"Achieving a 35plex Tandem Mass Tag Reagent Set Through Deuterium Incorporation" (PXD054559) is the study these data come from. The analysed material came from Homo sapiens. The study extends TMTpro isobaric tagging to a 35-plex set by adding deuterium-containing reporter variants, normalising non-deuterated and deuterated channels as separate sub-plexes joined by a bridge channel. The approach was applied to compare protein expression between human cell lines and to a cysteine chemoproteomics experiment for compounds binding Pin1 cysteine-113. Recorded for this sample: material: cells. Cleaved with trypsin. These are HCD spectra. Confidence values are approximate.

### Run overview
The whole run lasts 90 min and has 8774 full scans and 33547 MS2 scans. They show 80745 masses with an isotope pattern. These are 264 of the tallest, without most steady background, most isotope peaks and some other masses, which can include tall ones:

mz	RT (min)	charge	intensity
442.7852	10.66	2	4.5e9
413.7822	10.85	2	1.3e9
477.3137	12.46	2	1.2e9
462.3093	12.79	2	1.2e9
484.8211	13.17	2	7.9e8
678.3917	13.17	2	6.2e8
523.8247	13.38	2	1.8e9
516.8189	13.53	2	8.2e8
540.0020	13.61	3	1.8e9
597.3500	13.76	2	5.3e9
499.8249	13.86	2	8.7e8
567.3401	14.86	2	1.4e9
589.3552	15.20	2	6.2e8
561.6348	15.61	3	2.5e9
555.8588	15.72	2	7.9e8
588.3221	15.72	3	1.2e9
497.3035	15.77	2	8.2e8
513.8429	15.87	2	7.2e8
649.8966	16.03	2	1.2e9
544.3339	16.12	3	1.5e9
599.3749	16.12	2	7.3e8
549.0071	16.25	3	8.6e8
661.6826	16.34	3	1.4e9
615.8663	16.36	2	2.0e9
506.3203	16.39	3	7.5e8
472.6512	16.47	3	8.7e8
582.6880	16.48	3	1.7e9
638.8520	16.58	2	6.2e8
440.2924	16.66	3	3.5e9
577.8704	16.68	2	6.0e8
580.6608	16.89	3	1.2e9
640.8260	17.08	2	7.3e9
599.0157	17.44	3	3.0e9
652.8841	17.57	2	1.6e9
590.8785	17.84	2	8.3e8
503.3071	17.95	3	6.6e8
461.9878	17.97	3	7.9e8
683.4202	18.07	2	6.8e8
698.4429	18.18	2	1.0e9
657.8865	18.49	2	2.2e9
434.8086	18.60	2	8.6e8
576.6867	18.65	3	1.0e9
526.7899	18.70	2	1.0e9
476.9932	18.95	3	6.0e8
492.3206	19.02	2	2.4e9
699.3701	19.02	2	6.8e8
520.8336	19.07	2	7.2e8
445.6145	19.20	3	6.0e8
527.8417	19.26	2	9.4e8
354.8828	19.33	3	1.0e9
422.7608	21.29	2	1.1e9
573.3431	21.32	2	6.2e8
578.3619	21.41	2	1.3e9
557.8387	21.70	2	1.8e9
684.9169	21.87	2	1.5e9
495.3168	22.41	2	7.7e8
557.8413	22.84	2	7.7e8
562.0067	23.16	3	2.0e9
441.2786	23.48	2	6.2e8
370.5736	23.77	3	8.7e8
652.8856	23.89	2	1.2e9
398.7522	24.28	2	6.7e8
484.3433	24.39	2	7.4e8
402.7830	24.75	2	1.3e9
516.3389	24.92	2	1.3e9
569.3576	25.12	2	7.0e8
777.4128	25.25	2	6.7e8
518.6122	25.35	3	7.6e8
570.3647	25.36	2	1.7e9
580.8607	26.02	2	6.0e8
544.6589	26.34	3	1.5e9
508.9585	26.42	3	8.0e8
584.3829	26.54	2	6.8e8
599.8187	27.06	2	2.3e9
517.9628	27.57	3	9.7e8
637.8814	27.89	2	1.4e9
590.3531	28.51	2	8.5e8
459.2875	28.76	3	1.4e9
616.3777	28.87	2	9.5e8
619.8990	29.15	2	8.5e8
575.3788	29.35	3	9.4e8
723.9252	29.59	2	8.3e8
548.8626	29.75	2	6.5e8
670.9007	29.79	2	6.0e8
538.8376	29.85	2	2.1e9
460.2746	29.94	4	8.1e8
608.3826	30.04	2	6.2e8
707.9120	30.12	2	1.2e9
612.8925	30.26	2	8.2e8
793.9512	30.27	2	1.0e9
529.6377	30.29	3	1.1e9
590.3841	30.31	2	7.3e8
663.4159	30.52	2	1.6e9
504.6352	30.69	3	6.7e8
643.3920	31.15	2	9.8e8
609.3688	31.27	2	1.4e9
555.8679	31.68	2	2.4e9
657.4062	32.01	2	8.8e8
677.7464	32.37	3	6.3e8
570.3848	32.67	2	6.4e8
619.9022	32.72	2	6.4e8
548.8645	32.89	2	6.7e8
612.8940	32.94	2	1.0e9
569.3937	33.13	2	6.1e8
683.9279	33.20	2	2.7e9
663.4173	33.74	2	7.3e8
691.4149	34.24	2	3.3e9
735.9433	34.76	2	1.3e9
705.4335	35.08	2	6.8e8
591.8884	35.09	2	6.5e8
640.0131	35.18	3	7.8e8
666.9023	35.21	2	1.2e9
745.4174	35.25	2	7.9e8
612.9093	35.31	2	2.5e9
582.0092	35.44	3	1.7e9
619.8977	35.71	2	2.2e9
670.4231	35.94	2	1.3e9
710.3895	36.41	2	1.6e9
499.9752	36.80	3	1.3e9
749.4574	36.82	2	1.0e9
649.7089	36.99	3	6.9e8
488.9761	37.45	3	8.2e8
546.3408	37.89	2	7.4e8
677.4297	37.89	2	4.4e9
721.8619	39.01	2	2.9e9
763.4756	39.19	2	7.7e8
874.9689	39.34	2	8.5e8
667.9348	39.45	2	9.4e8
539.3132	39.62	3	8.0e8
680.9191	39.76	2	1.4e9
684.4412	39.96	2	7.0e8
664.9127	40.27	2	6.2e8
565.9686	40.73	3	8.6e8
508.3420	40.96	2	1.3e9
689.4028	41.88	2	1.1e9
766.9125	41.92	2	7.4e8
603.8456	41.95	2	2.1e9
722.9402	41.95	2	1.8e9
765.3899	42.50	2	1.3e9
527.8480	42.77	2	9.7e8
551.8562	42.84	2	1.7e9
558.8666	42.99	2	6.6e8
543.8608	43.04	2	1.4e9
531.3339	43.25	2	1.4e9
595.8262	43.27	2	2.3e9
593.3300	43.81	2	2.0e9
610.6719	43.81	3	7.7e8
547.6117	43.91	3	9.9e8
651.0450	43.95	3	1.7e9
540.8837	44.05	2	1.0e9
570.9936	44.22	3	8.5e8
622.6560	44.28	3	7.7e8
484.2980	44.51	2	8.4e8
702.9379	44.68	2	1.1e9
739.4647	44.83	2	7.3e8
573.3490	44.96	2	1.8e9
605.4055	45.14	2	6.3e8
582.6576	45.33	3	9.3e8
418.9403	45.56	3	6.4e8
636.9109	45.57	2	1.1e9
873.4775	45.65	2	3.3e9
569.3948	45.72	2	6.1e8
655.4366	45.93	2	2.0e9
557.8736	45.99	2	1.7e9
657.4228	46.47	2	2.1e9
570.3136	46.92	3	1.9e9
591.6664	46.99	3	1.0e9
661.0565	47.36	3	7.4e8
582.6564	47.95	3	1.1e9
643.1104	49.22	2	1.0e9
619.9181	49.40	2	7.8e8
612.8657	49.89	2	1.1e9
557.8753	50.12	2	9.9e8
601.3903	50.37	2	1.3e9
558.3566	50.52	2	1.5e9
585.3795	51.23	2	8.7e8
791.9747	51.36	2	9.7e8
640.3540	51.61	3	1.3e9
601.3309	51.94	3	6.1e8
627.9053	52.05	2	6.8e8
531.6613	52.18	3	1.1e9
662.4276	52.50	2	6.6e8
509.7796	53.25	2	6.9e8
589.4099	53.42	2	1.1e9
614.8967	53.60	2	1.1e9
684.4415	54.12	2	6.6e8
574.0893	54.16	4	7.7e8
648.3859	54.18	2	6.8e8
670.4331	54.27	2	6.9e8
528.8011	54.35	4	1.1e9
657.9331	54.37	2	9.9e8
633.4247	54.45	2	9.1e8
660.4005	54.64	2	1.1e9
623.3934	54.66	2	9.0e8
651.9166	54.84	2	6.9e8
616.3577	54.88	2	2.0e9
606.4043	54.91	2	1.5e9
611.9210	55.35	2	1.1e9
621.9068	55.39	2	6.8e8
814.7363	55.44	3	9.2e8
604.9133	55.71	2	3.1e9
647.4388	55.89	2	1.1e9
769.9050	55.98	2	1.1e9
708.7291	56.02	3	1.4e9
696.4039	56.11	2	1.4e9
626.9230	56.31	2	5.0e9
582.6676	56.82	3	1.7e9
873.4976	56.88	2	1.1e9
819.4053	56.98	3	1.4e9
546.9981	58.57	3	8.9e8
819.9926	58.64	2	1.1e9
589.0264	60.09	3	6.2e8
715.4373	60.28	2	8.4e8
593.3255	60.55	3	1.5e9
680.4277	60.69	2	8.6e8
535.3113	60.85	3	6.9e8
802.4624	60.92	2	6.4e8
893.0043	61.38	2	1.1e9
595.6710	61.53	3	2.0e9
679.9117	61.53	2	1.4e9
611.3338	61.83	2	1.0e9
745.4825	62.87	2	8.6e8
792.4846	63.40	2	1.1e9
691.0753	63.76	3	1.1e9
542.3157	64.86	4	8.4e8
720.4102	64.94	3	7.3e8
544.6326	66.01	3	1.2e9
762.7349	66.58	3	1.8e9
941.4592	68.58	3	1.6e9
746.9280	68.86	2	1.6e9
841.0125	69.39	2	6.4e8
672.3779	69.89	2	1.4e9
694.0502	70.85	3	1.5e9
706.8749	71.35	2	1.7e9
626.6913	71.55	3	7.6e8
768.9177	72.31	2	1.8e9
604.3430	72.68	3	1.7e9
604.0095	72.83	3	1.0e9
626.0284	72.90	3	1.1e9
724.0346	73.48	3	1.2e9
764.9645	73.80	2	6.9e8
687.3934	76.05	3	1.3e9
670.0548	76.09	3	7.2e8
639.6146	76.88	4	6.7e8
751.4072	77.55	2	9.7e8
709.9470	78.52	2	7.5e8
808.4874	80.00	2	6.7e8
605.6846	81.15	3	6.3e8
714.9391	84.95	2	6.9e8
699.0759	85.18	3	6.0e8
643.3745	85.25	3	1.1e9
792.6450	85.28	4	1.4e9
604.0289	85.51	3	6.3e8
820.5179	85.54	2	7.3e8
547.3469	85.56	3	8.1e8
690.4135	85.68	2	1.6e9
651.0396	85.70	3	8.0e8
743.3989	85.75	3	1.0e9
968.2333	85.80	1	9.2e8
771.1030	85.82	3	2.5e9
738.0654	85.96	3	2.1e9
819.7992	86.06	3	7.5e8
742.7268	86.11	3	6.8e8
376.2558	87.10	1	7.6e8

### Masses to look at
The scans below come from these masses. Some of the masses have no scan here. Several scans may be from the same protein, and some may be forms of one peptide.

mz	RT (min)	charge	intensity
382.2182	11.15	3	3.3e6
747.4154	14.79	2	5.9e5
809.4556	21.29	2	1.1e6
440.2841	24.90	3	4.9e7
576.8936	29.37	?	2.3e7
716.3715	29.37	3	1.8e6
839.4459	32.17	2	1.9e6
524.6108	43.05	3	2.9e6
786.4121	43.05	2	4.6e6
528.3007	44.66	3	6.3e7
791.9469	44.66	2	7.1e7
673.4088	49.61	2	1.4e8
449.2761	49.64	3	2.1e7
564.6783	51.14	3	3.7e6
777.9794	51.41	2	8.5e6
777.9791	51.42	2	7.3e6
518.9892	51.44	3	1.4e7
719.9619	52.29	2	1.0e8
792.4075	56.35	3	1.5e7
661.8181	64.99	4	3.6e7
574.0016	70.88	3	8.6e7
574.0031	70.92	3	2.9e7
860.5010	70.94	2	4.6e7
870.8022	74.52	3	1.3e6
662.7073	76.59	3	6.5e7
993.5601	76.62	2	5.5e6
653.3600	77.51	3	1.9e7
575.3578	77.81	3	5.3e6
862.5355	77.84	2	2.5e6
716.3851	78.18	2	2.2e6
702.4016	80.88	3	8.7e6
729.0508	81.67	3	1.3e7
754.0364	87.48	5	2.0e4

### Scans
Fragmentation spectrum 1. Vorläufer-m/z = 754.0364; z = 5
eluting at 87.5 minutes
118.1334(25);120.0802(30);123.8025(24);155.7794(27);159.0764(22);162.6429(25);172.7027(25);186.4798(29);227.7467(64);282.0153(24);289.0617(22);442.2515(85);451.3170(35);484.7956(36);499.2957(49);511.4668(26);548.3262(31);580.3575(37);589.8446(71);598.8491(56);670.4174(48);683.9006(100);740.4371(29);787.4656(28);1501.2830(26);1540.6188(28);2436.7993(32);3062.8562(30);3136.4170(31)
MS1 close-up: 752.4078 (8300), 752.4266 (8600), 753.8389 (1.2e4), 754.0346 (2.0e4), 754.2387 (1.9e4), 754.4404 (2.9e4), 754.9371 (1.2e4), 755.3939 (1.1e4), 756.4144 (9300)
Candidates, best first: {"[TMTpro]-QLHEAIVTLGLAEPSTNISFPLVTVHLEK[TMTpro] picked at isotope +1": "85%", "none of these": "15%"}
Source protein: Leucine-rich PPR motif-containing protein, mitochondrial (LRPPRC, P42704)
Fragment ions:
120.08	imm F
442.25	b5^2
451.32	y1
548.33	b7^2
580.36	y2
589.84	b8-H2O^2
598.85	b8^2
670.42	y9^2
683.90	b10^2
740.44	b11^2
787.47	y11^2

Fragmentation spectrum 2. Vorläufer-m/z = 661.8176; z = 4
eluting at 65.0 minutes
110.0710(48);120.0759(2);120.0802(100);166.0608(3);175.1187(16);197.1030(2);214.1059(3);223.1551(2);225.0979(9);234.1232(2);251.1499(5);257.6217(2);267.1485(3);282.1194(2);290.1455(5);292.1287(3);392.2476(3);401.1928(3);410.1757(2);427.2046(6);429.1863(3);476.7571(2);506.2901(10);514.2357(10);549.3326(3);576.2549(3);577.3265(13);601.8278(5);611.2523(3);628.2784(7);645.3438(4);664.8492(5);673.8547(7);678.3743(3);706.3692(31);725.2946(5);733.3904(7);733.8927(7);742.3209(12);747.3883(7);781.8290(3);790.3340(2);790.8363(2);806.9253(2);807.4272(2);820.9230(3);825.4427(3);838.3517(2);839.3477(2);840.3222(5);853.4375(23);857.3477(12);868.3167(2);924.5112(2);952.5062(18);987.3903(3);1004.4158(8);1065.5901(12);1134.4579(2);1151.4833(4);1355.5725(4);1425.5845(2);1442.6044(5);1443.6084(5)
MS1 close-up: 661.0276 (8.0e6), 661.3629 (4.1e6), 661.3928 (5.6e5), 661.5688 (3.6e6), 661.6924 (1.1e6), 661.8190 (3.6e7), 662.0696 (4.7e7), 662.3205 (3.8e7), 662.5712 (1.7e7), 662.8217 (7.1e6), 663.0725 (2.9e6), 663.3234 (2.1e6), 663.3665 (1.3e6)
Candidates, best first: {"[TMTpro]-SNAEFVIHSGFFFDNNSHDR": "99%"}
Source protein: Actin-histidine N-methyltransferase (SETD3, Q86TU7)
Fragment ions:
110.07	imm H
120.08	imm F
175.12	y1
197.10	internal-HS-CO
214.11	y3^2
223.16	internal-IH-CO
225.10	internal-HS
251.15	internal-IH
257.62	y4^2
282.12	internal-HSG
290.15	y2
292.13	internal-SGF
392.25	b1
410.18	y3-NH3
427.20	y3
429.19	internal-HSGF
506.29	b2
514.24	y4
549.33	a3
577.33	b3
601.83	b8^2
611.25	y5-NH3
628.28	y5
645.34	b9^2
664.85	b10-H2O^2
673.85	b10^2
678.37	a4
706.37	b4
725.29	y6-NH3
742.32	y6
747.39	b11^2
781.83	y13-NH3^2
790.33	y13^2
790.84	y13^2 13C
820.92	b12^2
825.44	a5
840.32	y7-NH3
853.44	b5
857.35	y7
924.51	a6
952.51	b6
987.39	y8-NH3
1004.42	y8
1065.59	b7
1134.46	y9-NH3
1151.48	y9
1355.57	y11
1425.58	y12-NH3
1442.60	y12
1443.61	y12 13C

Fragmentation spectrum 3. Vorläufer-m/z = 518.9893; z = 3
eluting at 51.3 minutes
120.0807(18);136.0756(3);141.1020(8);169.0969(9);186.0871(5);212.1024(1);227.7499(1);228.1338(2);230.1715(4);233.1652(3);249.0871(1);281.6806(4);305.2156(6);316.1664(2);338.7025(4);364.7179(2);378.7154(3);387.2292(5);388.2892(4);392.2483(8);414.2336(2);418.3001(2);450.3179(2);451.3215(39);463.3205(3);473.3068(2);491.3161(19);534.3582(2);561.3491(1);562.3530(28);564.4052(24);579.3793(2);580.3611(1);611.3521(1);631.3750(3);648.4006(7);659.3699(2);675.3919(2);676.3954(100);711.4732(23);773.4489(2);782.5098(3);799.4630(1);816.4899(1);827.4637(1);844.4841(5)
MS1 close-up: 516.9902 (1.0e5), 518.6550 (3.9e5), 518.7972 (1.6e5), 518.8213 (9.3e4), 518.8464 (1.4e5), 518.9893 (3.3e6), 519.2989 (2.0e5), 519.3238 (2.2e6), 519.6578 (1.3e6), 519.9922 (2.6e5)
Candidates, best first: {"[TMTpro]-SVANPAFLK[TMTpro]": "99%"}
Source protein: Nuclear pore complex protein Nup88 (NUP88, Q99567)
Fragment ions:
120.08	imm F
141.10	internal-PA-CO
169.10	internal-PA
186.09	internal-AN
212.10	internal-NP
305.22	intact tag
316.17	internal-PAF
392.25	b1
451.32	y1
463.32	a2
473.31	b2-H2O
491.32	b2
534.36	a3
562.35	b3
564.41	y2
648.40	a4
659.37	b4-NH3
676.40	b4
711.47	y3
773.45	b5
782.51	y4
816.49	a6
827.46	b6-NH3
844.48	b6

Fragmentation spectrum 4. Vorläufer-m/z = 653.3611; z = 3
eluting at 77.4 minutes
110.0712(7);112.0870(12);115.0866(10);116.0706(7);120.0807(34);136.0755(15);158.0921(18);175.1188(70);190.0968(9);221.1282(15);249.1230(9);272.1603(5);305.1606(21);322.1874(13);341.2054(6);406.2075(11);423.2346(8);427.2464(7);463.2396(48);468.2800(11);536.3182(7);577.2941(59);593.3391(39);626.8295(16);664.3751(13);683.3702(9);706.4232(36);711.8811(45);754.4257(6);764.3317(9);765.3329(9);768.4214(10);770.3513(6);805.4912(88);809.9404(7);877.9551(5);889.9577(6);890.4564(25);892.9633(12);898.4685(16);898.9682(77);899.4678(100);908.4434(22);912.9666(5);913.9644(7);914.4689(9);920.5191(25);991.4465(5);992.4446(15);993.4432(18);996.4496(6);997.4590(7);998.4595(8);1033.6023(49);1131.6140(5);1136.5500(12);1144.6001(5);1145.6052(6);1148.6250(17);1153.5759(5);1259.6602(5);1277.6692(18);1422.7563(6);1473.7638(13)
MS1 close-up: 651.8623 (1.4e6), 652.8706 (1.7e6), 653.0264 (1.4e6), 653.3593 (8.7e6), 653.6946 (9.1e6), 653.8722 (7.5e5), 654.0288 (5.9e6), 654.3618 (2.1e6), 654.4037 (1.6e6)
Candidates, best first: {"[TMTpro]-YGREDLDVLGLTFR": "99%"}
Source protein: Beta-arrestin-1 (ARRB1, P49407)
Fragment ions:
112.09	imm R-NH3
120.08	imm F
136.08	imm Y
158.09	y1-NH3
175.12	y1
221.13	internal-TF-CO
249.12	internal-TF
272.16	internal-GLT
305.16	y2-NH3
322.19	y2
341.21	b3^2
406.21	y3-NH3
423.23	y3
463.24	b5^2
468.28	b1
536.32	y4
577.29	b7^2
593.34	y5
626.83	b8^2
664.38	b3-NH3
683.37	b9^2
706.42	y6
711.88	b10^2
768.42	b11^2
805.49	y7
809.94	b12-H2O^2
908.44	b5-NH3
920.52	y8
1033.60	y9
1136.55	b7-NH3
1148.63	y10
1153.58	b7
1259.66	y11-H2O
1277.67	y11
1422.76	b10
1473.76	y13-NH3

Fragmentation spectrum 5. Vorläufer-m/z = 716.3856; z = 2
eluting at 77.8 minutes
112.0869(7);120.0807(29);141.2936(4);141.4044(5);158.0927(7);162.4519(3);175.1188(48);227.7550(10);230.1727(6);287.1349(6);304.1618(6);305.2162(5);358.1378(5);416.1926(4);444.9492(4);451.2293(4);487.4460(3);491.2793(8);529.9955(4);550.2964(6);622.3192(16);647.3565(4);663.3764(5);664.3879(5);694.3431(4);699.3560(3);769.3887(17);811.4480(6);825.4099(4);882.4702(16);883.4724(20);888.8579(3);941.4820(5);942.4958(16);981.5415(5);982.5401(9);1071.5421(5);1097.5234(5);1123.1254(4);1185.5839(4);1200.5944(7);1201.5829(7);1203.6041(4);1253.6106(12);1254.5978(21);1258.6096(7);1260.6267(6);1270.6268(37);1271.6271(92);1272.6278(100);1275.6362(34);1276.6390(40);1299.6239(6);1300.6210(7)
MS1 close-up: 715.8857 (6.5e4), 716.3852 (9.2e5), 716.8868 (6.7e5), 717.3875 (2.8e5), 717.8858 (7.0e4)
Candidates, best first: {"[TMTpro]-GEMFLVFER": "99%"}
Source protein: E3 ubiquitin-protein ligase SH3RF1 (SH3RF1, Q7Z6J0)
Fragment ions:
112.09	imm R-NH3
120.08	imm F
158.09	y1-NH3
175.12	y1
287.13	y2-NH3
304.16	y2
305.22	intact tag
451.23	y3
491.28	b2
550.30	y4
622.32	b3
663.38	y5
769.39	b4
882.47	b5
941.48	y7
981.54	b6

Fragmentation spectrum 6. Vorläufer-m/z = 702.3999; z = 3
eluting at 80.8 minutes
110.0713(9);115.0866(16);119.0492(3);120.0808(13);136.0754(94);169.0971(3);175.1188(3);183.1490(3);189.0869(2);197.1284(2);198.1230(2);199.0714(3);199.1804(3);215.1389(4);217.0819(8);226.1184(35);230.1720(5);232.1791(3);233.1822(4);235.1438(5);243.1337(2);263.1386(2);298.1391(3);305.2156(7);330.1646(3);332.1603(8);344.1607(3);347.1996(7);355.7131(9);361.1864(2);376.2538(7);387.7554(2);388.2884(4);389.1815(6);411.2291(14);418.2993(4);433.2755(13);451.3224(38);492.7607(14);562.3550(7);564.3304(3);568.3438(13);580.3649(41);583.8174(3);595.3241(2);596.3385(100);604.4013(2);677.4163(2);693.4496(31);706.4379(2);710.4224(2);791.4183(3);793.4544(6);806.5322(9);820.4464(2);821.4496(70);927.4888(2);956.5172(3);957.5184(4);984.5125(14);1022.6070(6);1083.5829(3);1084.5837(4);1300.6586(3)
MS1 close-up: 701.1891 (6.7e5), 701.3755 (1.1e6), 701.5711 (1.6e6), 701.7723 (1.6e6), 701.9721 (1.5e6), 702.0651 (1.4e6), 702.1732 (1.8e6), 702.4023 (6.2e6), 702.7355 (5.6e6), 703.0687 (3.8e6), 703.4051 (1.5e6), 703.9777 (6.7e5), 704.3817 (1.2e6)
Candidates, best first: {"[TMTpro]-AGYPQYVSEILEK[TMTpro]": "99%"}
Source protein: Leucine-rich PPR motif-containing protein, mitochondrial (LRPPRC, P42704)
Fragment ions:
136.08	imm Y
189.09	internal-SE-CO
198.12	internal-PQ-CO
199.07	internal-SE-H2O
215.14	internal-EI-CO
217.08	internal-SE
226.12	internal-PQ
235.14	internal-YV-CO
243.13	internal-EI
263.14	internal-YV
305.22	intact tag
330.16	internal-SEI
376.25	b1
389.18	internal-YPQ
433.28	b2
451.32	y1
562.36	y2-H2O
568.34	a3
580.36	y2
596.34	b3
693.45	y3
793.45	a5
806.53	y4
821.45	b5
956.52	a6
957.52	a6 13C
984.51	b6
1022.61	y6
1083.58	b7
1084.58	b7 13C

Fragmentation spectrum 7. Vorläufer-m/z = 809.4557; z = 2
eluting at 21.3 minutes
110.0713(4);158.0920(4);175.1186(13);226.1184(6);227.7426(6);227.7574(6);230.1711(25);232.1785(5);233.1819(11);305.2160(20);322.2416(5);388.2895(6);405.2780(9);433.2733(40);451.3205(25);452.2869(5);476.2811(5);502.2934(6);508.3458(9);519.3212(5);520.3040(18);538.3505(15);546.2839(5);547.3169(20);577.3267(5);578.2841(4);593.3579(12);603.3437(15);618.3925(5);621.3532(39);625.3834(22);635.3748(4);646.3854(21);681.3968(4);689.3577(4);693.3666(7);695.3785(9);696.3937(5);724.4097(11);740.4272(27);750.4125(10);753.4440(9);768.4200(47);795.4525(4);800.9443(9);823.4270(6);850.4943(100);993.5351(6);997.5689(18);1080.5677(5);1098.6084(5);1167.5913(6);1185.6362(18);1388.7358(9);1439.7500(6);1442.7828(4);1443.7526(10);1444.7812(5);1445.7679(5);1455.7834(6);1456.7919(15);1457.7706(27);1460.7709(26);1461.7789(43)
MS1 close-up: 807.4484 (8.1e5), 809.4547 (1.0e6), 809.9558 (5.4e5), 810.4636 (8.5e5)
Candidates, best first: {"[TMTpro]-QSTFPQSSK[TMTpro]": "99%"}
Source protein: Adenomatous polyposis coli protein (APC, P25054)
Fragment ions:
226.12	internal-PQ
305.22	intact tag
405.28	a1
433.27	b1
451.32	y1
502.29	b2-H2O
520.30	b2
538.35	y2
593.36	a3
603.34	b3-H2O
621.35	b3
625.38	y3
740.43	a4
750.41	b4-H2O
753.44	y4
768.42	b4
800.94	precursor-NH3^2
850.49	y5
993.54	b6
997.57	y6
1080.57	b7
1098.61	y7
1167.59	b8
1185.64	y8

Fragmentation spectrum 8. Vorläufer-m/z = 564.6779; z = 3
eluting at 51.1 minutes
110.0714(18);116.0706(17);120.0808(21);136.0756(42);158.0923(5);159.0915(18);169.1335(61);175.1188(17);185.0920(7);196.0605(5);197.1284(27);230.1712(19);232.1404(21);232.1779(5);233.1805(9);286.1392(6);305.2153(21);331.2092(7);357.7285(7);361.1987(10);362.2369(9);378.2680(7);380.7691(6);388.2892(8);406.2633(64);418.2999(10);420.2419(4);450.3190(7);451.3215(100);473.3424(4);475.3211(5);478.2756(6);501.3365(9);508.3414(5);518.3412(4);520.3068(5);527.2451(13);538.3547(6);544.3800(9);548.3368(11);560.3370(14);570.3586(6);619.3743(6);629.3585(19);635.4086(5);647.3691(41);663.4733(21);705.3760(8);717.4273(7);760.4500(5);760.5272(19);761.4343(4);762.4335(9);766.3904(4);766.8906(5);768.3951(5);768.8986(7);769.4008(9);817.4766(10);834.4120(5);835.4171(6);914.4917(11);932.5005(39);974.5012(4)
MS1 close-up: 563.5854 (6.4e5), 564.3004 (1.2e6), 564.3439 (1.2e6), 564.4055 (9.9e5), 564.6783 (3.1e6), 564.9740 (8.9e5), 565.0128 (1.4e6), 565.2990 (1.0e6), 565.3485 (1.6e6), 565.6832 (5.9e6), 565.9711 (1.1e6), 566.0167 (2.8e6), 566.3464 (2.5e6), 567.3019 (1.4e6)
Candidates, best first: {"[TMTpro]-TPGSLGDPVLK[TMTpro]": "99%"}
Source protein: Transcription factor E2F7 (E2F7, Q96AV8)
Fragment ions:
286.14	internal-LGD
305.22	intact tag
378.27	a1
380.77	y4^2
406.26	b1
451.32	y1
475.32	a2
527.25	internal-PGSLGD
560.34	b3
619.37	a4
629.36	b4-H2O
647.37	b4
663.47	y3
760.45	b5
760.53	y4
817.48	b6
914.49	b7-H2O
932.50	b7

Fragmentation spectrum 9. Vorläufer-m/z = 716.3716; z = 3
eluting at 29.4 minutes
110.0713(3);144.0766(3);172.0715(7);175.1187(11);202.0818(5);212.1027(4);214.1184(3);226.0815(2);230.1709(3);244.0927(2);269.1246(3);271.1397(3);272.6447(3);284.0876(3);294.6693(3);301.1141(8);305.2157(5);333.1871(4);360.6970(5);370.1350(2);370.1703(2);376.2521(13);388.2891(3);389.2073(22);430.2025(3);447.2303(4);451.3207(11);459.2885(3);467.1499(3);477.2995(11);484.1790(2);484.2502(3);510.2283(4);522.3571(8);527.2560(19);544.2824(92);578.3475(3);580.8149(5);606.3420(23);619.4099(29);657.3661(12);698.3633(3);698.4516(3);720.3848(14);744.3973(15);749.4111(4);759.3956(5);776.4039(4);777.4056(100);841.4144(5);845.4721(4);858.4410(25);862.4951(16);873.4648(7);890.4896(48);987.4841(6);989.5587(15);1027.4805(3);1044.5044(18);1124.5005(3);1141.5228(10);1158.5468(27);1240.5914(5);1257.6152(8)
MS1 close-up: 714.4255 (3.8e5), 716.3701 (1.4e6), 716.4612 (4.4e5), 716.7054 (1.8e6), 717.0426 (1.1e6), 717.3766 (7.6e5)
Candidates, best first: {"[TMTpro]-ATENGLVNGENSIPNGTR": "99%"}
Source protein: Actin-histidine N-methyltransferase (SETD3, Q86TU7)
Fragment ions:
144.08	internal-NG-CO
172.07	internal-NG
175.12	y1
202.08	internal-NS
212.10	internal-PN
214.12	internal-VN
226.08	internal-EN-H2O
244.09	internal-EN
269.12	internal-PNG
271.14	internal-VNG
272.64	y5^2
301.11	internal-ENG
305.22	intact tag
333.19	y3
370.17	internal-PNGT
376.25	b1
430.20	y4-NH3
447.23	y4
459.29	b2-H2O
477.30	b2
527.26	y5-NH3
544.28	y5
578.35	a3
606.34	b3
657.37	y6
720.38	b4
744.40	y7
749.41	a5
759.40	b5-H2O
777.41	b5
841.41	y8-NH3
858.44	y8
862.50	a6
873.46	b6-NH3
890.49	b6
987.48	y9
989.56	b7
1027.48	y10-NH3
1044.50	y10
1141.52	y11-NH3
1158.55	y11
1240.59	y12-NH3
1257.62	y12

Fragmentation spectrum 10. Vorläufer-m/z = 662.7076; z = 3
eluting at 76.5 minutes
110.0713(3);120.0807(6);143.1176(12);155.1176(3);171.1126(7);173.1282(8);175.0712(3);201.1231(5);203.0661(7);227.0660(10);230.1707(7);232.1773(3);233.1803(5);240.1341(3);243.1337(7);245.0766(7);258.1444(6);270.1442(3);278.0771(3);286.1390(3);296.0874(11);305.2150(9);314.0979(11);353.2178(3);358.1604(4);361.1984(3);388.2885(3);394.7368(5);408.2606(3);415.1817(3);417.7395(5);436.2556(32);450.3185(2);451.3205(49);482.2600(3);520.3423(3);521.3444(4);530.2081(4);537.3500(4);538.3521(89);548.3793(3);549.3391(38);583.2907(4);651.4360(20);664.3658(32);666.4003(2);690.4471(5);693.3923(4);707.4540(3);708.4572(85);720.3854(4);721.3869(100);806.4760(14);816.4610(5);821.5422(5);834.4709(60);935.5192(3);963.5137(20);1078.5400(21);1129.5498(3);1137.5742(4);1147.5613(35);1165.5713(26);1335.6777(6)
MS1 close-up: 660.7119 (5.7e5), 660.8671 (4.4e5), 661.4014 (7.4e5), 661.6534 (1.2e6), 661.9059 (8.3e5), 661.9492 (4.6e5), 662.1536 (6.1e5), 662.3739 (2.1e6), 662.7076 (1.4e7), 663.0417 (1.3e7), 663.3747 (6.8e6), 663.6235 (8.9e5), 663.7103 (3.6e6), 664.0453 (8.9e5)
Candidates, best first: {"[TMTpro]-MLN[Deamidated]GLEDSIGLSK[TMTpro]": "99%"}
Source protein: Leucine-rich PPR motif-containing protein, mitochondrial (LRPPRC, P42704)
Fragment ions:
143.12	internal-GL-CO
171.11	internal-GL
173.13	internal-SI-CO
175.07	internal-DS-CO
201.12	internal-SI
203.07	internal-DS
227.07	internal-ED-H2O
240.13	internal-SIG-H2O
243.13	internal-LE
245.08	internal-ED
258.14	internal-SIG
286.14	internal-LN[Deamidated]G
305.22	intact tag
358.16	internal-LED
408.26	a1
415.18	internal-N[Deamidated]GLE
436.26	b1
451.32	y1
520.34	y2-H2O
521.34	a2
538.35	y2
549.34	b2
651.44	y3
664.37	b3
690.45	y4-H2O
693.39	a4
708.46	y4
721.39	b4
806.48	a5
816.46	b5-H2O
821.54	y5
834.47	b5
935.52	a6
963.51	b6
1078.54	b7
1137.57	a8
1147.56	b8-H2O
1165.57	b8
1335.68	b10

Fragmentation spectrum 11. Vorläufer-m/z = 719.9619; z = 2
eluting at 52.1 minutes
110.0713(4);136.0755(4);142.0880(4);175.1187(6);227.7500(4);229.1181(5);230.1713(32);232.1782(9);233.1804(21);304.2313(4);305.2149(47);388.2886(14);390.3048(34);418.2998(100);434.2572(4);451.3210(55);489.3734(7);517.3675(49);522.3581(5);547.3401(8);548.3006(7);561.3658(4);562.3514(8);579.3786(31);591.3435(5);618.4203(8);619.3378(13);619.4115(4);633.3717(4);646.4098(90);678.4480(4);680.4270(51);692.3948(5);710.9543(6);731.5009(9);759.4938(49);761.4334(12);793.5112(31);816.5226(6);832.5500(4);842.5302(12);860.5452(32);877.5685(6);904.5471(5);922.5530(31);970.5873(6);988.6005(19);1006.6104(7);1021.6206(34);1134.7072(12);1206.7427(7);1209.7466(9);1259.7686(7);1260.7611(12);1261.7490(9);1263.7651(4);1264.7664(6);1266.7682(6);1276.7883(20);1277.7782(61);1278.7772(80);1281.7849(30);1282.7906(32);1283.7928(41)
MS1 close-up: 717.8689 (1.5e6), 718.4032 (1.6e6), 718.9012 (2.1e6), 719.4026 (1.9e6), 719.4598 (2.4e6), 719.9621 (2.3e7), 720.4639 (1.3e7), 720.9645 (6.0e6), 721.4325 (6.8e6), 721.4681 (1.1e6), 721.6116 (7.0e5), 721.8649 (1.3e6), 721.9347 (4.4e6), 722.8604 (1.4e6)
Candidates, best first: {"[TMTpro]-LVELTQK[TMTpro]": "99%"}
Source protein: Leucine-rich PPR motif-containing protein, mitochondrial (LRPPRC, P42704) (or a close relative)
Fragment ions:
229.12	internal-VE
305.21	intact tag
390.30	a1
418.30	b1
451.32	y1
489.37	a2
517.37	b2
561.37	y2-H2O
562.35	y2-NH3
579.38	y2
618.42	a3
646.41	b3
680.43	y3
710.95	precursor-H2O^2
731.50	a4
759.49	b4
793.51	y4
832.55	a5
842.53	b5-H2O
860.55	b5
904.55	y5-H2O
922.55	y5
970.59	b6-H2O
988.60	b6
1021.62	y6

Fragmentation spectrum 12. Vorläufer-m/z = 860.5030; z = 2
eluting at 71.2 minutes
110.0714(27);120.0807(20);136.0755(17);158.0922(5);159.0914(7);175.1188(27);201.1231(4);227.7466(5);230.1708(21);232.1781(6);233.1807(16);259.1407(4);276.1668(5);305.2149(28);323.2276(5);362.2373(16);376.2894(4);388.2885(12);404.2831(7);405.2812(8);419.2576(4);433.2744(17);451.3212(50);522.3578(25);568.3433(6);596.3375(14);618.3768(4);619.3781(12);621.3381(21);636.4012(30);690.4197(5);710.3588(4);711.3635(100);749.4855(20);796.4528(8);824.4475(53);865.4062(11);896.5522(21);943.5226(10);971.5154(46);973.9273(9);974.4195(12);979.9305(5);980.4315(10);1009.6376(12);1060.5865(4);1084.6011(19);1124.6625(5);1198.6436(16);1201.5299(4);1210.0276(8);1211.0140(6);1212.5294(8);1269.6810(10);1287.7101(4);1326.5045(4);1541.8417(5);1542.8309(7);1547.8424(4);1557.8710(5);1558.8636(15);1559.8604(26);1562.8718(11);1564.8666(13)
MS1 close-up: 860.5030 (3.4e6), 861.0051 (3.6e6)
Candidates, best first: {"[TMTpro]-GAYDIFLNAK[TMTpro]": "99%"}
Source protein: Leucine-rich PPR motif-containing protein, mitochondrial (LRPPRC, P42704)
Fragment ions:
120.08	imm F
136.08	imm Y
305.21	intact tag
362.24	b1
405.28	a2
433.27	b2
451.32	y1
522.36	y2
568.34	a3
596.34	b3
619.38	y3-NH3
636.40	y3
711.36	b4
749.49	y4
796.45	a5
824.45	b5
896.55	y5
943.52	a6
971.52	b6
1009.64	y6
1084.60	b7
1124.66	y7
1198.64	b8
1269.68	b9

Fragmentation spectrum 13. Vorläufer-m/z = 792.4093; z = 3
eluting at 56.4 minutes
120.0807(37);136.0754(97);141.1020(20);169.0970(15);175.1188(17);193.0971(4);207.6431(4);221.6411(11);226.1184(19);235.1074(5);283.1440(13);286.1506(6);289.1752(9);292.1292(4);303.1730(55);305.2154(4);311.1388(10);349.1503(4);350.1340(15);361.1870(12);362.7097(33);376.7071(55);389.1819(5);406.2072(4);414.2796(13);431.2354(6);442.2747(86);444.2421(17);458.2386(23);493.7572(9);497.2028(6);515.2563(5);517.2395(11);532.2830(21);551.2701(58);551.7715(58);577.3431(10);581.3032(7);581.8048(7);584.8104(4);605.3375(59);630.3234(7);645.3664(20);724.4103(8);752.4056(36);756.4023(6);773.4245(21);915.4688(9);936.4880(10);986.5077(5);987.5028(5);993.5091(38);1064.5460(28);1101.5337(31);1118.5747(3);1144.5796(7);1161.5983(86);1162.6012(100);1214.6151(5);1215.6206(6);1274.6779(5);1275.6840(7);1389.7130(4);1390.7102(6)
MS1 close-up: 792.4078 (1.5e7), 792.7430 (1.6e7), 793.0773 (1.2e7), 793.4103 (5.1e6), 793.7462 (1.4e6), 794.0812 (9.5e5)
Candidates, best first: {"[TMTpro]-HYFYADLPAGYQITQQR": "99%"}
Source protein: Glutamyl-tRNA(Gln) amidotransferase subunit B, mitochondrial (GATB, O75879)
Fragment ions:
120.08	imm F
136.08	imm Y
141.10	internal-PA-CO
169.10	internal-PA
175.12	y1
221.64	b1^2
226.12	internal-PAG
235.11	internal-YA
283.14	internal-YF-CO
286.15	y2-NH3
292.13	internal-YQ
303.17	y2
305.22	intact tag
311.14	internal-YF
349.15	internal-GYQ
350.13	internal-YAD
376.71	b3^2
389.18	internal-PAGY
414.28	a1
431.24	y3
442.27	b1
458.24	b4^2
493.76	b5^2
497.20	internal-FYAD
515.26	y4-NH3
517.24	internal-PAGYQ
532.28	y4
551.27	b6^2
551.77	b6^2 13C
577.34	a2
581.30	y10^2
581.80	y10^2 13C
605.34	b2
630.32	internal-PAGYQI
645.37	y5
724.41	a3
752.41	b3
756.40	y6-NH3
773.42	y6
915.47	b4
936.49	y7
986.51	b5
987.50	b5 13C
993.51	y8
1064.55	y9
1101.53	b6
1144.58	y10-NH3
1161.60	y10
1162.60	y10 13C
1214.62	b7
1215.62	b7 13C
1274.68	y11
1275.68	y11 13C
1389.71	y12
1390.71	y12 13C

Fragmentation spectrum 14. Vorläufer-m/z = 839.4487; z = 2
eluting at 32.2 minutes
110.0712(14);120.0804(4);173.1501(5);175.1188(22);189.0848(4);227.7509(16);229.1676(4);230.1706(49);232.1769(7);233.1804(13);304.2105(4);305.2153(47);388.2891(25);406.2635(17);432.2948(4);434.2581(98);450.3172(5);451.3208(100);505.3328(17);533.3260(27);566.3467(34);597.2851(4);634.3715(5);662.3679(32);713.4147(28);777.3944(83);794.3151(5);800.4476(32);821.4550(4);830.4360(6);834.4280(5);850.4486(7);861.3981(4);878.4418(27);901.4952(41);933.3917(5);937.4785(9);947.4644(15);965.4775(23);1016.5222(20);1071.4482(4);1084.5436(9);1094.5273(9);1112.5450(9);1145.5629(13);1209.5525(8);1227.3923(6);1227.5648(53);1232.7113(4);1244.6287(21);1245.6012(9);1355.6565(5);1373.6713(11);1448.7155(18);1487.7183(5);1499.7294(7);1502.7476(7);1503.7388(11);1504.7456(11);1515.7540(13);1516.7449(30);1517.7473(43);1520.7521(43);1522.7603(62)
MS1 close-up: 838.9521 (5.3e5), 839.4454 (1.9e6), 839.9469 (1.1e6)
Candidates, best first: {"[TMTpro]-EVEDTSFDK[TMTpro]": "99%"}
Source protein: Protein TALPID3 (KIAA0586, Q9BVV6)
Fragment ions:
120.08	imm F
305.22	intact tag
406.26	a1
434.26	b1
451.32	y1
505.33	a2
533.33	b2
566.35	y2
634.37	a3
662.37	b3
713.41	y3
777.39	b4
800.45	y4
830.44	precursor-H2O^2
850.45	a5
878.44	b5
901.50	y5
937.48	a6
947.46	b6-H2O
965.48	b6
1016.52	y6
1084.54	a7
1094.53	b7-H2O
1112.55	b7
1145.56	y7
1209.55	b8-H2O
1227.56	b8
1244.63	y8

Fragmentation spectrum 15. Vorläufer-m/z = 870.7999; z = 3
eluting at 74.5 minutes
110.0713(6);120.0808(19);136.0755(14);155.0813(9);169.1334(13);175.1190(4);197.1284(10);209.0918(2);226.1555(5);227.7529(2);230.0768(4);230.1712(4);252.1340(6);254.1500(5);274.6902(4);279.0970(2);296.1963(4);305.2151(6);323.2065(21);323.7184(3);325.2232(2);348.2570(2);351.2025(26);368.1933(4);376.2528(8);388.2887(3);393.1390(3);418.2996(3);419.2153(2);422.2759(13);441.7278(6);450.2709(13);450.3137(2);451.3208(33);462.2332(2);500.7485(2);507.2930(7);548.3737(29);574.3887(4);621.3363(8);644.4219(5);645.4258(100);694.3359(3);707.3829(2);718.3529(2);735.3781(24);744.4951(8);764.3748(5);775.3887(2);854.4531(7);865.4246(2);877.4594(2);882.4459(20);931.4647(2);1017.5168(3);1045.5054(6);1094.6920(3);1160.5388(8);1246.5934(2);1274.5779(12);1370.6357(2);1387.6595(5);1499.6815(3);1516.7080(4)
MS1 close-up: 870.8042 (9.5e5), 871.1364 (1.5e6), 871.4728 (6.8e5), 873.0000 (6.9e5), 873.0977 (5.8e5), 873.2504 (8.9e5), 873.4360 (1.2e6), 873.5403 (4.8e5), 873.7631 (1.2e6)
Candidates, best first: {"[TMTpro]-AMNNFYDNIEPGPVVPPK[TMTpro]": "99%"}
Source protein: TGF-beta-activated kinase 1 and MAP3K7-binding protein 3 (TAB3, Q8N5C8)
Fragment ions:
120.08	imm F
136.08	imm Y
155.08	internal-PG
169.13	internal-PV-CO
197.13	internal-PV
230.08	internal-DN
252.13	internal-PGP
254.15	internal-GPV
274.69	y2^2
279.10	internal-YD
296.20	internal-PVV
305.22	intact tag
348.26	a1
351.20	internal-PGPV
376.25	b1
393.14	internal-YDN
450.27	internal-PGPVV
451.32	y1
507.29	b2
548.37	y2
621.34	b3
645.43	y3
707.38	a4
718.35	b4-NH3
735.38	b4
744.50	y4
854.45	a5
865.42	b5-NH3
882.45	b5
1017.52	a6
1045.51	b6
1094.69	y8
1160.54	b7
1246.59	a8
1274.58	b8
1370.64	b9-NH3
1387.66	b9
1499.68	b10-NH3
1516.71	b10

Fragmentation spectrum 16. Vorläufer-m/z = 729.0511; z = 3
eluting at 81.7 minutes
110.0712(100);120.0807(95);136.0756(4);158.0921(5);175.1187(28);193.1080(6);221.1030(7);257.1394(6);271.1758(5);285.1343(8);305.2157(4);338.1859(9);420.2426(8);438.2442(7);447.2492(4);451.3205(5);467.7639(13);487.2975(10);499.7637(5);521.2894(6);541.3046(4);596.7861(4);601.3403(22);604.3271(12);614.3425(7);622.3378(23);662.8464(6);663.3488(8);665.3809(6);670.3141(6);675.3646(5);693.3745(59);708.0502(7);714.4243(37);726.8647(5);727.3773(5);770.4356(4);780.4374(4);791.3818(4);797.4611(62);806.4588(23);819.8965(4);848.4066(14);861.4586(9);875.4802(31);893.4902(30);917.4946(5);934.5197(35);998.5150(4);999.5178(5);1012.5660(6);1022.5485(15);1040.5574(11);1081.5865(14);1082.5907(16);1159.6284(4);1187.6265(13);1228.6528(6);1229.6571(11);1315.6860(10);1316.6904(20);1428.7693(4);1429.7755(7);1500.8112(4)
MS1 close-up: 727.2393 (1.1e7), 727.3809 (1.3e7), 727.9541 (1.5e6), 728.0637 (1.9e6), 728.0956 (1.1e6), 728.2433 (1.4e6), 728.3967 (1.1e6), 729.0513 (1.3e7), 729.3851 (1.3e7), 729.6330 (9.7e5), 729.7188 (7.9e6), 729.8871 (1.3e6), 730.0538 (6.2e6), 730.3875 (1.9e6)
Candidates, best first: {"[TMTpro]-DTTALSFFHM[Oxidation]LNGAALR": "99%"}
Source protein: Leucine-rich PPR motif-containing protein, mitochondrial (LRPPRC, P42704)
Fragment ions:
110.07	imm H
120.08	imm F
158.09	y1-NH3
175.12	y1
257.14	internal-FH-CO
271.18	y2-NH3
285.13	internal-FH
305.22	intact tag
420.24	b1
467.76	y9-CH4SO^2
487.30	y5
499.76	y9^2
521.29	b2
601.34	y6
604.33	b3-H2O
622.34	b3
662.85	b9^2
663.35	b9^2 13C
665.38	a4
675.36	b4-H2O
693.37	b4
714.42	y7
797.46	y8-CH4SO
806.46	b5
861.46	y8
875.48	b6-H2O
893.49	b6
934.52	y9-CH4SO
998.52	y9
999.52	y9 13C
1012.57	a7
1022.55	b7-H2O
1040.56	b7
1081.59	y10-CH4SO
1082.59	y10-CH4SO 13C
1159.63	a8
1187.63	b8
1228.65	y11-CH4SO
1315.69	y12-CH4SO
1428.77	y13-CH4SO
1429.78	y13-CH4SO 13C

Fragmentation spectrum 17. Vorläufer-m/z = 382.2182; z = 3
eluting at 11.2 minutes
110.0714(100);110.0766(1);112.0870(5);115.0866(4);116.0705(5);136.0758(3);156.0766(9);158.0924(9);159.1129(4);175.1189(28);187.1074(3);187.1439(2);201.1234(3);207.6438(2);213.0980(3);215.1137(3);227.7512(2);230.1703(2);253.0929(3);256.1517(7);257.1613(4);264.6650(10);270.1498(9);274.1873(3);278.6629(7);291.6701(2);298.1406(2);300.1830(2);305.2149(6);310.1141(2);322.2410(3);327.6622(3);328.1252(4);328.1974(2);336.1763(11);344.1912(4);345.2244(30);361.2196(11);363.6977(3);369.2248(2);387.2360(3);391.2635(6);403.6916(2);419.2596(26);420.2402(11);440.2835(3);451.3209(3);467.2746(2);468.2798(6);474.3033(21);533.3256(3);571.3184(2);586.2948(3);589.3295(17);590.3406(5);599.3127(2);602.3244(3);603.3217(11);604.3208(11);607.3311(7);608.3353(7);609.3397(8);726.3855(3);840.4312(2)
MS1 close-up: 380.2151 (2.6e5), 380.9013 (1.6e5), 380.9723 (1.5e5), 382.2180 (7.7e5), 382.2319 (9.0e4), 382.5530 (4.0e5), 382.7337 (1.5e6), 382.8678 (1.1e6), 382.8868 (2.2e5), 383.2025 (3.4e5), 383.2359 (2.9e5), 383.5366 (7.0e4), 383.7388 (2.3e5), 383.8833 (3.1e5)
Candidates, best first: {"[TMTpro]-NHDLSVR": "99%"}
Source protein: Actin-histidine N-methyltransferase (SETD3, Q86TU7)
Fragment ions:
110.07	imm H
112.09	imm R-NH3
158.09	y1-NH3
159.11	internal-SV-CO
175.12	y1
187.11	internal-SV
201.12	internal-LS
253.09	internal-HD
257.16	y2-NH3
270.15	b2-NH3^2
274.19	y2
278.66	b2^2
305.21	intact tag
327.66	b3-NH3^2
336.18	b3^2
344.19	y3-NH3
361.22	y3
363.70	y6^2
391.26	a1
419.26	b1
474.30	y4
571.32	y5-H2O
589.33	y5
726.39	y6

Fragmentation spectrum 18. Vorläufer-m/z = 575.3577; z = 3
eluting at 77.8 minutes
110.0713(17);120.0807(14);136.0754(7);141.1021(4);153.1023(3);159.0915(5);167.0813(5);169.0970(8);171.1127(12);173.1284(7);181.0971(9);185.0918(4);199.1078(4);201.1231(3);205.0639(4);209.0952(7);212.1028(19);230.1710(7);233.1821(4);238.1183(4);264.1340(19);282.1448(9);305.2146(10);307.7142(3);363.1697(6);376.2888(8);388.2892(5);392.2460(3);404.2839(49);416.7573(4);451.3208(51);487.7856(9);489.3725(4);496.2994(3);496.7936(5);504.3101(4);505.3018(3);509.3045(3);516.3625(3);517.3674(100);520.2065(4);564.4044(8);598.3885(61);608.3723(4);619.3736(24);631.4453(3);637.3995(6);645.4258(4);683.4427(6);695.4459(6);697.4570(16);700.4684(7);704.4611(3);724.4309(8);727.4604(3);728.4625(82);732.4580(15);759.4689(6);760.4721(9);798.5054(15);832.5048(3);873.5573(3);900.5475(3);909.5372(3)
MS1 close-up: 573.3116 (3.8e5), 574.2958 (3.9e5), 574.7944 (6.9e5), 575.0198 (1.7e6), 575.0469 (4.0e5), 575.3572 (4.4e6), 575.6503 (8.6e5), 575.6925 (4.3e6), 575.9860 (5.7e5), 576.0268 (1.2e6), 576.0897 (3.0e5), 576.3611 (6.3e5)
Candidates, best first: {"[TMTpro]-VIPNPTTVFK[TMTpro]": "99%"}
Source protein: TGF-beta-activated kinase 1 and MAP3K7-binding protein 3 (TAB3, Q8N5C8)
Fragment ions:
120.08	imm F
171.11	internal-PT-CO
173.13	internal-TV-CO
181.10	internal-PT-H2O
199.11	internal-PT
201.12	internal-TV
212.10	internal-PN
305.21	intact tag
376.29	a1
404.28	b1
451.32	y1
489.37	a2
517.37	b2
598.39	y2
697.46	y3
700.47	a4
728.46	b4
798.51	y4
909.54	b6-NH3

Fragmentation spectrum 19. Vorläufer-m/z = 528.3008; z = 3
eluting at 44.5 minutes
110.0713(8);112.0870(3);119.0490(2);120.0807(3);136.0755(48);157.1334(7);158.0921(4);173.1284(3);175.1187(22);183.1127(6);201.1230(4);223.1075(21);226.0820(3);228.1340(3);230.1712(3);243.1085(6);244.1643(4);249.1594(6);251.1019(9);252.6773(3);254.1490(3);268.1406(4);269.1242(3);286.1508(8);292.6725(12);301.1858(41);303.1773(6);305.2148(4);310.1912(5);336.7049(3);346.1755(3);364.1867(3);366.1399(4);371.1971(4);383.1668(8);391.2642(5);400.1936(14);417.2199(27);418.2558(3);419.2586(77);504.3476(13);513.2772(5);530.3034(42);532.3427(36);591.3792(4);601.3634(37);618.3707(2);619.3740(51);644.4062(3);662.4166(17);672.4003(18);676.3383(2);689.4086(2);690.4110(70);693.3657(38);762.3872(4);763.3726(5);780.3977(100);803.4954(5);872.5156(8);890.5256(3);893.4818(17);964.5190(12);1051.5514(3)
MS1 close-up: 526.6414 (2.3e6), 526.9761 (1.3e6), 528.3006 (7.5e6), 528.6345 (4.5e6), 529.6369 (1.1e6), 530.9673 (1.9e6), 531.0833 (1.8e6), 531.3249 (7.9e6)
Candidates, best first: {"[TMTpro]-NISAISYINQR": "99%"}
Source protein: RNA polymerase-associated protein RTF1 homolog (RTF1, Q92541)
Fragment ions:
112.09	imm R-NH3
136.08	imm Y
158.09	y1-NH3
173.13	internal-IS-CO
175.12	y1
183.11	internal-IS-H2O
201.12	internal-IS
223.11	internal-SY-CO
228.13	internal-IN
243.11	internal-NQ
251.10	internal-SY
286.15	y2-NH3
303.18	y2
305.21	intact tag
346.18	internal-ISY-H2O
364.19	internal-ISY
391.26	a1
400.19	y3-NH3
417.22	y3
419.26	b1
504.35	a2
513.28	y4-NH3
530.30	y4
532.34	b2
591.38	a3
601.36	b3-H2O
619.37	b3
662.42	a4
672.40	b4-H2O
676.34	y5-NH3
690.41	b4
693.37	y5
762.39	y6-H2O
763.37	y6-NH3
780.40	y6
803.50	b5
872.52	b6-H2O
890.53	b6
893.48	y7
964.52	y8
1051.55	y9

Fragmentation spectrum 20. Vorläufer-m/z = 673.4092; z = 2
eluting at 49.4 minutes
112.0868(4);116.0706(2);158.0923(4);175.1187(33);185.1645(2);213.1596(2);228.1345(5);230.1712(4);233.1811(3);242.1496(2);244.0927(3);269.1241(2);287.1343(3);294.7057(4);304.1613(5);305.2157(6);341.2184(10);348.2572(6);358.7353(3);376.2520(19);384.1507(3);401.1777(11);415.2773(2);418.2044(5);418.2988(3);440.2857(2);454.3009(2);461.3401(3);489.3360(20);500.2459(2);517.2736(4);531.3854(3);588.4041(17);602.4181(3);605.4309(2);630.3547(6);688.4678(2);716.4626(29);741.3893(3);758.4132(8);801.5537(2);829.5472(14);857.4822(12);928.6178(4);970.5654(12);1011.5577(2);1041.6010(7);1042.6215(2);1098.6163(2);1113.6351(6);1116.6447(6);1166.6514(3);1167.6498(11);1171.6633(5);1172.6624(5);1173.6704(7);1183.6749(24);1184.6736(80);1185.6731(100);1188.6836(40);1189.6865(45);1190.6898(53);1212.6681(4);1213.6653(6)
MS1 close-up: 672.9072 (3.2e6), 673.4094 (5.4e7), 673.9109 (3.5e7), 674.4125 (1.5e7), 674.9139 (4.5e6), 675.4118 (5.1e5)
Candidates, best first: {"[TMTpro]-AIVQLVNER": "99%"}
Source protein: Platelet-activating factor acetylhydrolase IB subunit alpha1 (PAFAH1B3, Q15102)
Fragment ions:
112.09	imm R-NH3
158.09	y1-NH3
175.12	y1
287.13	y2-NH3
304.16	y2
305.22	intact tag
341.22	internal-IVQ
348.26	a1
376.25	b1
401.18	y3-NH3
418.20	y3
440.29	internal-VQLV
454.30	internal-IVQL
461.34	a2
489.34	b2
500.25	y4-NH3
517.27	y4
588.40	b3
630.35	y5
688.47	a4
716.46	b4
741.39	y6-NH3
758.41	y6
801.55	a5
829.55	b5
857.48	y7
928.62	b6
970.57	y8

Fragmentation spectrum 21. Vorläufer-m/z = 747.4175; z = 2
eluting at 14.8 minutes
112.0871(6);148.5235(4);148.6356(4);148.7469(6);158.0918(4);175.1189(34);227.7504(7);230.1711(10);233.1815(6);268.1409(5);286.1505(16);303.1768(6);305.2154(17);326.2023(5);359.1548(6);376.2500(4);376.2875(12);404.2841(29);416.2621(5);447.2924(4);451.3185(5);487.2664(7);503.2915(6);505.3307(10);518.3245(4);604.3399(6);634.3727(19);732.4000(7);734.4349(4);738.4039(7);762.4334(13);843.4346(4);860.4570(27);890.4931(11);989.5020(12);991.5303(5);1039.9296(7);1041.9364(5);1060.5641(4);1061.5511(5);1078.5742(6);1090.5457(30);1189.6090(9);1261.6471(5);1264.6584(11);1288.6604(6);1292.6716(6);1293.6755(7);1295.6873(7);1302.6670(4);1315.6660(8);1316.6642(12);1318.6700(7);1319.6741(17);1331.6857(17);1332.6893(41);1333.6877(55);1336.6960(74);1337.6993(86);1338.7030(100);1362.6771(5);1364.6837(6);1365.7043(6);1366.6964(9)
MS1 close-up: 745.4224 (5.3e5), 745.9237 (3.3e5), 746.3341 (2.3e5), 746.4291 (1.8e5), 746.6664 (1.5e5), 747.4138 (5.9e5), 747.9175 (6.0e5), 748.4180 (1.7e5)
Candidates, best first: {"[TMTpro]-VTEQQTSIQR": "99%"}
Source protein: Protein TALPID3 (KIAA0586, Q9BVV6)
Fragment ions:
112.09	imm R-NH3
158.09	y1-NH3
175.12	y1
286.15	y2-NH3
303.18	y2
305.22	intact tag
359.15	internal-TEQ
376.29	a1
404.28	b1
416.26	y3
503.29	y4
505.33	b2
604.34	y5
634.37	b3
732.40	y6
734.43	a4
738.40	precursor-H2O^2
762.43	b4
843.43	y7-NH3
860.46	y7
890.49	b5
989.50	y8
991.53	b6
1060.56	b7-H2O
1061.55	b7-NH3
1078.57	b7
1090.55	y9

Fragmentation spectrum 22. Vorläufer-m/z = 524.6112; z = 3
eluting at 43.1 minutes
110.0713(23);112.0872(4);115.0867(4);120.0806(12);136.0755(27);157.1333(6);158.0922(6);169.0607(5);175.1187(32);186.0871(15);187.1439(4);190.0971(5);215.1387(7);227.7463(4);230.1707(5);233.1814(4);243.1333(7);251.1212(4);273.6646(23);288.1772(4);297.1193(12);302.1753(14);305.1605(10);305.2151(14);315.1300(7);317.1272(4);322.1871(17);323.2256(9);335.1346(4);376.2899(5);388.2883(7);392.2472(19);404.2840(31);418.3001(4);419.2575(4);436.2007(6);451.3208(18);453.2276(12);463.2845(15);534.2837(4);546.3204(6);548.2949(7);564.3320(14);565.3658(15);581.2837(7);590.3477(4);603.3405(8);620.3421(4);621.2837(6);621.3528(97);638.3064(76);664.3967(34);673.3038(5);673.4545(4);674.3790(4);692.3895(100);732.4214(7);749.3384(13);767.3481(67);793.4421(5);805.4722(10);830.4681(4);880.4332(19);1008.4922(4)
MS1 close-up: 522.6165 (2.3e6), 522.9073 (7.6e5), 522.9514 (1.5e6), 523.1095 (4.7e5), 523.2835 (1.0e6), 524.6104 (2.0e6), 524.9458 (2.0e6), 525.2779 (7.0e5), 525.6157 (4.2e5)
Candidates, best first: {"[TMTpro]-SATGALEGQMFR": "99%"}
Source protein: Procathepsin L (CTSL, P07711) (or a close relative)
Fragment ions:
112.09	imm R-NH3
120.08	imm F
158.09	y1-NH3
175.12	y1
186.09	internal-GQ
215.14	internal-LE-CO
243.13	internal-LE
297.12	internal-EGQ-H2O
305.16	y2-NH3
305.22	intact tag
315.13	internal-EGQ
317.13	internal-GQM
322.19	y2
392.25	b1
436.20	y3-NH3
453.23	y3
463.28	b2
546.32	b3-H2O
564.33	b3
581.28	y4
603.34	b4-H2O
621.28	y5-NH3
621.35	b4
638.31	y5
664.40	a5
674.38	b5-H2O
692.39	b5
749.34	y6-H2O
767.35	y6
805.47	b6
880.43	y7
1008.49	y9

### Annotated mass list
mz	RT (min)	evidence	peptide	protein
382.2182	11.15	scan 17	[TMTpro]-NHDLSVR	SETD3
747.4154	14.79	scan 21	[TMTpro]-VTEQQTSIQR	KIAA0586
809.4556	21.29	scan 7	[TMTpro]-QSTFPQSSK[TMTpro]	APC
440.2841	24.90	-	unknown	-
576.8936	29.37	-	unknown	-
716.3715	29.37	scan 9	[TMTpro]-ATENGLVNGENSIPNGTR	SETD3
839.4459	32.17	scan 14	[TMTpro]-EVEDTSFDK[TMTpro]	KIAA0586
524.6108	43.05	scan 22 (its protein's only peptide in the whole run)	[TMTpro]-SATGALEGQMFR	CTSL (or a close relative) (rests on one peptide)
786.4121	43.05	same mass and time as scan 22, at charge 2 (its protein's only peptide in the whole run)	[TMTpro]-SATGALEGQMFR	CTSL (or a close relative) (rests on one peptide)
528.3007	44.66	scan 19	[TMTpro]-NISAISYINQR	RTF1
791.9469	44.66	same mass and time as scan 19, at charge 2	[TMTpro]-NISAISYINQR	RTF1
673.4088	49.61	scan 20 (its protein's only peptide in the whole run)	[TMTpro]-AIVQLVNER	PAFAH1B3 (rests on one peptide)
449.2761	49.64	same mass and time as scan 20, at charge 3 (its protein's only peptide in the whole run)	[TMTpro]-AIVQLVNER	PAFAH1B3 (rests on one peptide)
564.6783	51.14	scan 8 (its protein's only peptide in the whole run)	[TMTpro]-TPGSLGDPVLK[TMTpro]	E2F7 (rests on one peptide)
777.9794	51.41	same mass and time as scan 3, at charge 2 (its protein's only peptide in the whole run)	[TMTpro]-SVANPAFLK[TMTpro]	NUP88 (rests on one peptide)
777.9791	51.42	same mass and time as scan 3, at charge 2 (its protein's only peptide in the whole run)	[TMTpro]-SVANPAFLK[TMTpro]	NUP88 (rests on one peptide)
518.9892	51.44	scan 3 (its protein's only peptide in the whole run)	[TMTpro]-SVANPAFLK[TMTpro]	NUP88 (rests on one peptide)
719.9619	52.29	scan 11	[TMTpro]-LVELTQK[TMTpro]	LRPPRC (or a close relative)
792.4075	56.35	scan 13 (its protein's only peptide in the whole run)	[TMTpro]-HYFYADLPAGYQITQQR	GATB (rests on one peptide)
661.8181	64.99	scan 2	[TMTpro]-SNAEFVIHSGFFFDNNSHDR	SETD3
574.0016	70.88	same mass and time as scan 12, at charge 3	[TMTpro]-GAYDIFLNAK[TMTpro]	LRPPRC
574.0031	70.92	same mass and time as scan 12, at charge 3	[TMTpro]-GAYDIFLNAK[TMTpro]	LRPPRC
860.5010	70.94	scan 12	[TMTpro]-GAYDIFLNAK[TMTpro]	LRPPRC
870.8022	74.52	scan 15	[TMTpro]-AMNNFYDNIEPGPVVPPK[TMTpro]	TAB3
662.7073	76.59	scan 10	[TMTpro]-MLN[Deamidated]GLEDSIGLSK[TMTpro]	LRPPRC
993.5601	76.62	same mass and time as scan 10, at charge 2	[TMTpro]-MLN[Deamidated]GLEDSIGLSK[TMTpro]	LRPPRC
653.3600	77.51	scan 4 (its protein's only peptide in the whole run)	[TMTpro]-YGREDLDVLGLTFR	ARRB1 (rests on one peptide)
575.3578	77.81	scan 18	[TMTpro]-VIPNPTTVFK[TMTpro]	TAB3
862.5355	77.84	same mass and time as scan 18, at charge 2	[TMTpro]-VIPNPTTVFK[TMTpro]	TAB3
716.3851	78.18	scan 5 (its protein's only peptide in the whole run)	[TMTpro]-GEMFLVFER	SH3RF1 (rests on one peptide)
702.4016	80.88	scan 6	[TMTpro]-AGYPQYVSEILEK[TMTpro]	LRPPRC
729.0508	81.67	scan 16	[TMTpro]-DTTALSFFHM[Oxidation]LNGAALR	LRPPRC
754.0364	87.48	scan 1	[TMTpro]-QLHEAIVTLGLAEPSTNISFPLVTVHLEK[TMTpro] picked at isotope +1	LRPPRC

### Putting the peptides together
- Scans 1, 6, 10, 11, 12 and 16: 6 peptides of Leucine-rich PPR motif-containing protein, mitochondrial (LRPPRC, P42704). These scans cover residues 315-327, 783-799, 807-835, 942-948, 1050-1059 and 1164-1176 of its 1394 residues. 1 of the peptides could also come from a close relative.
- Scans 2, 9 and 17: 3 peptides of Actin-histidine N-methyltransferase (SETD3, Q86TU7). These scans cover residues 317-336, 454-460 and 547-564 of its 594 residues.
- Scans 14 and 21: 2 peptides of Protein TALPID3 (KIAA0586, Q9BVV6). These scans cover residues 209-218 and 310-318 of its 1533 residues.
- Scans 15 and 18: 2 peptides of TGF-beta-activated kinase 1 and MAP3K7-binding protein 3 (TAB3, Q8N5C8). These scans cover residues 447-456 and 608-625 of its 712 residues.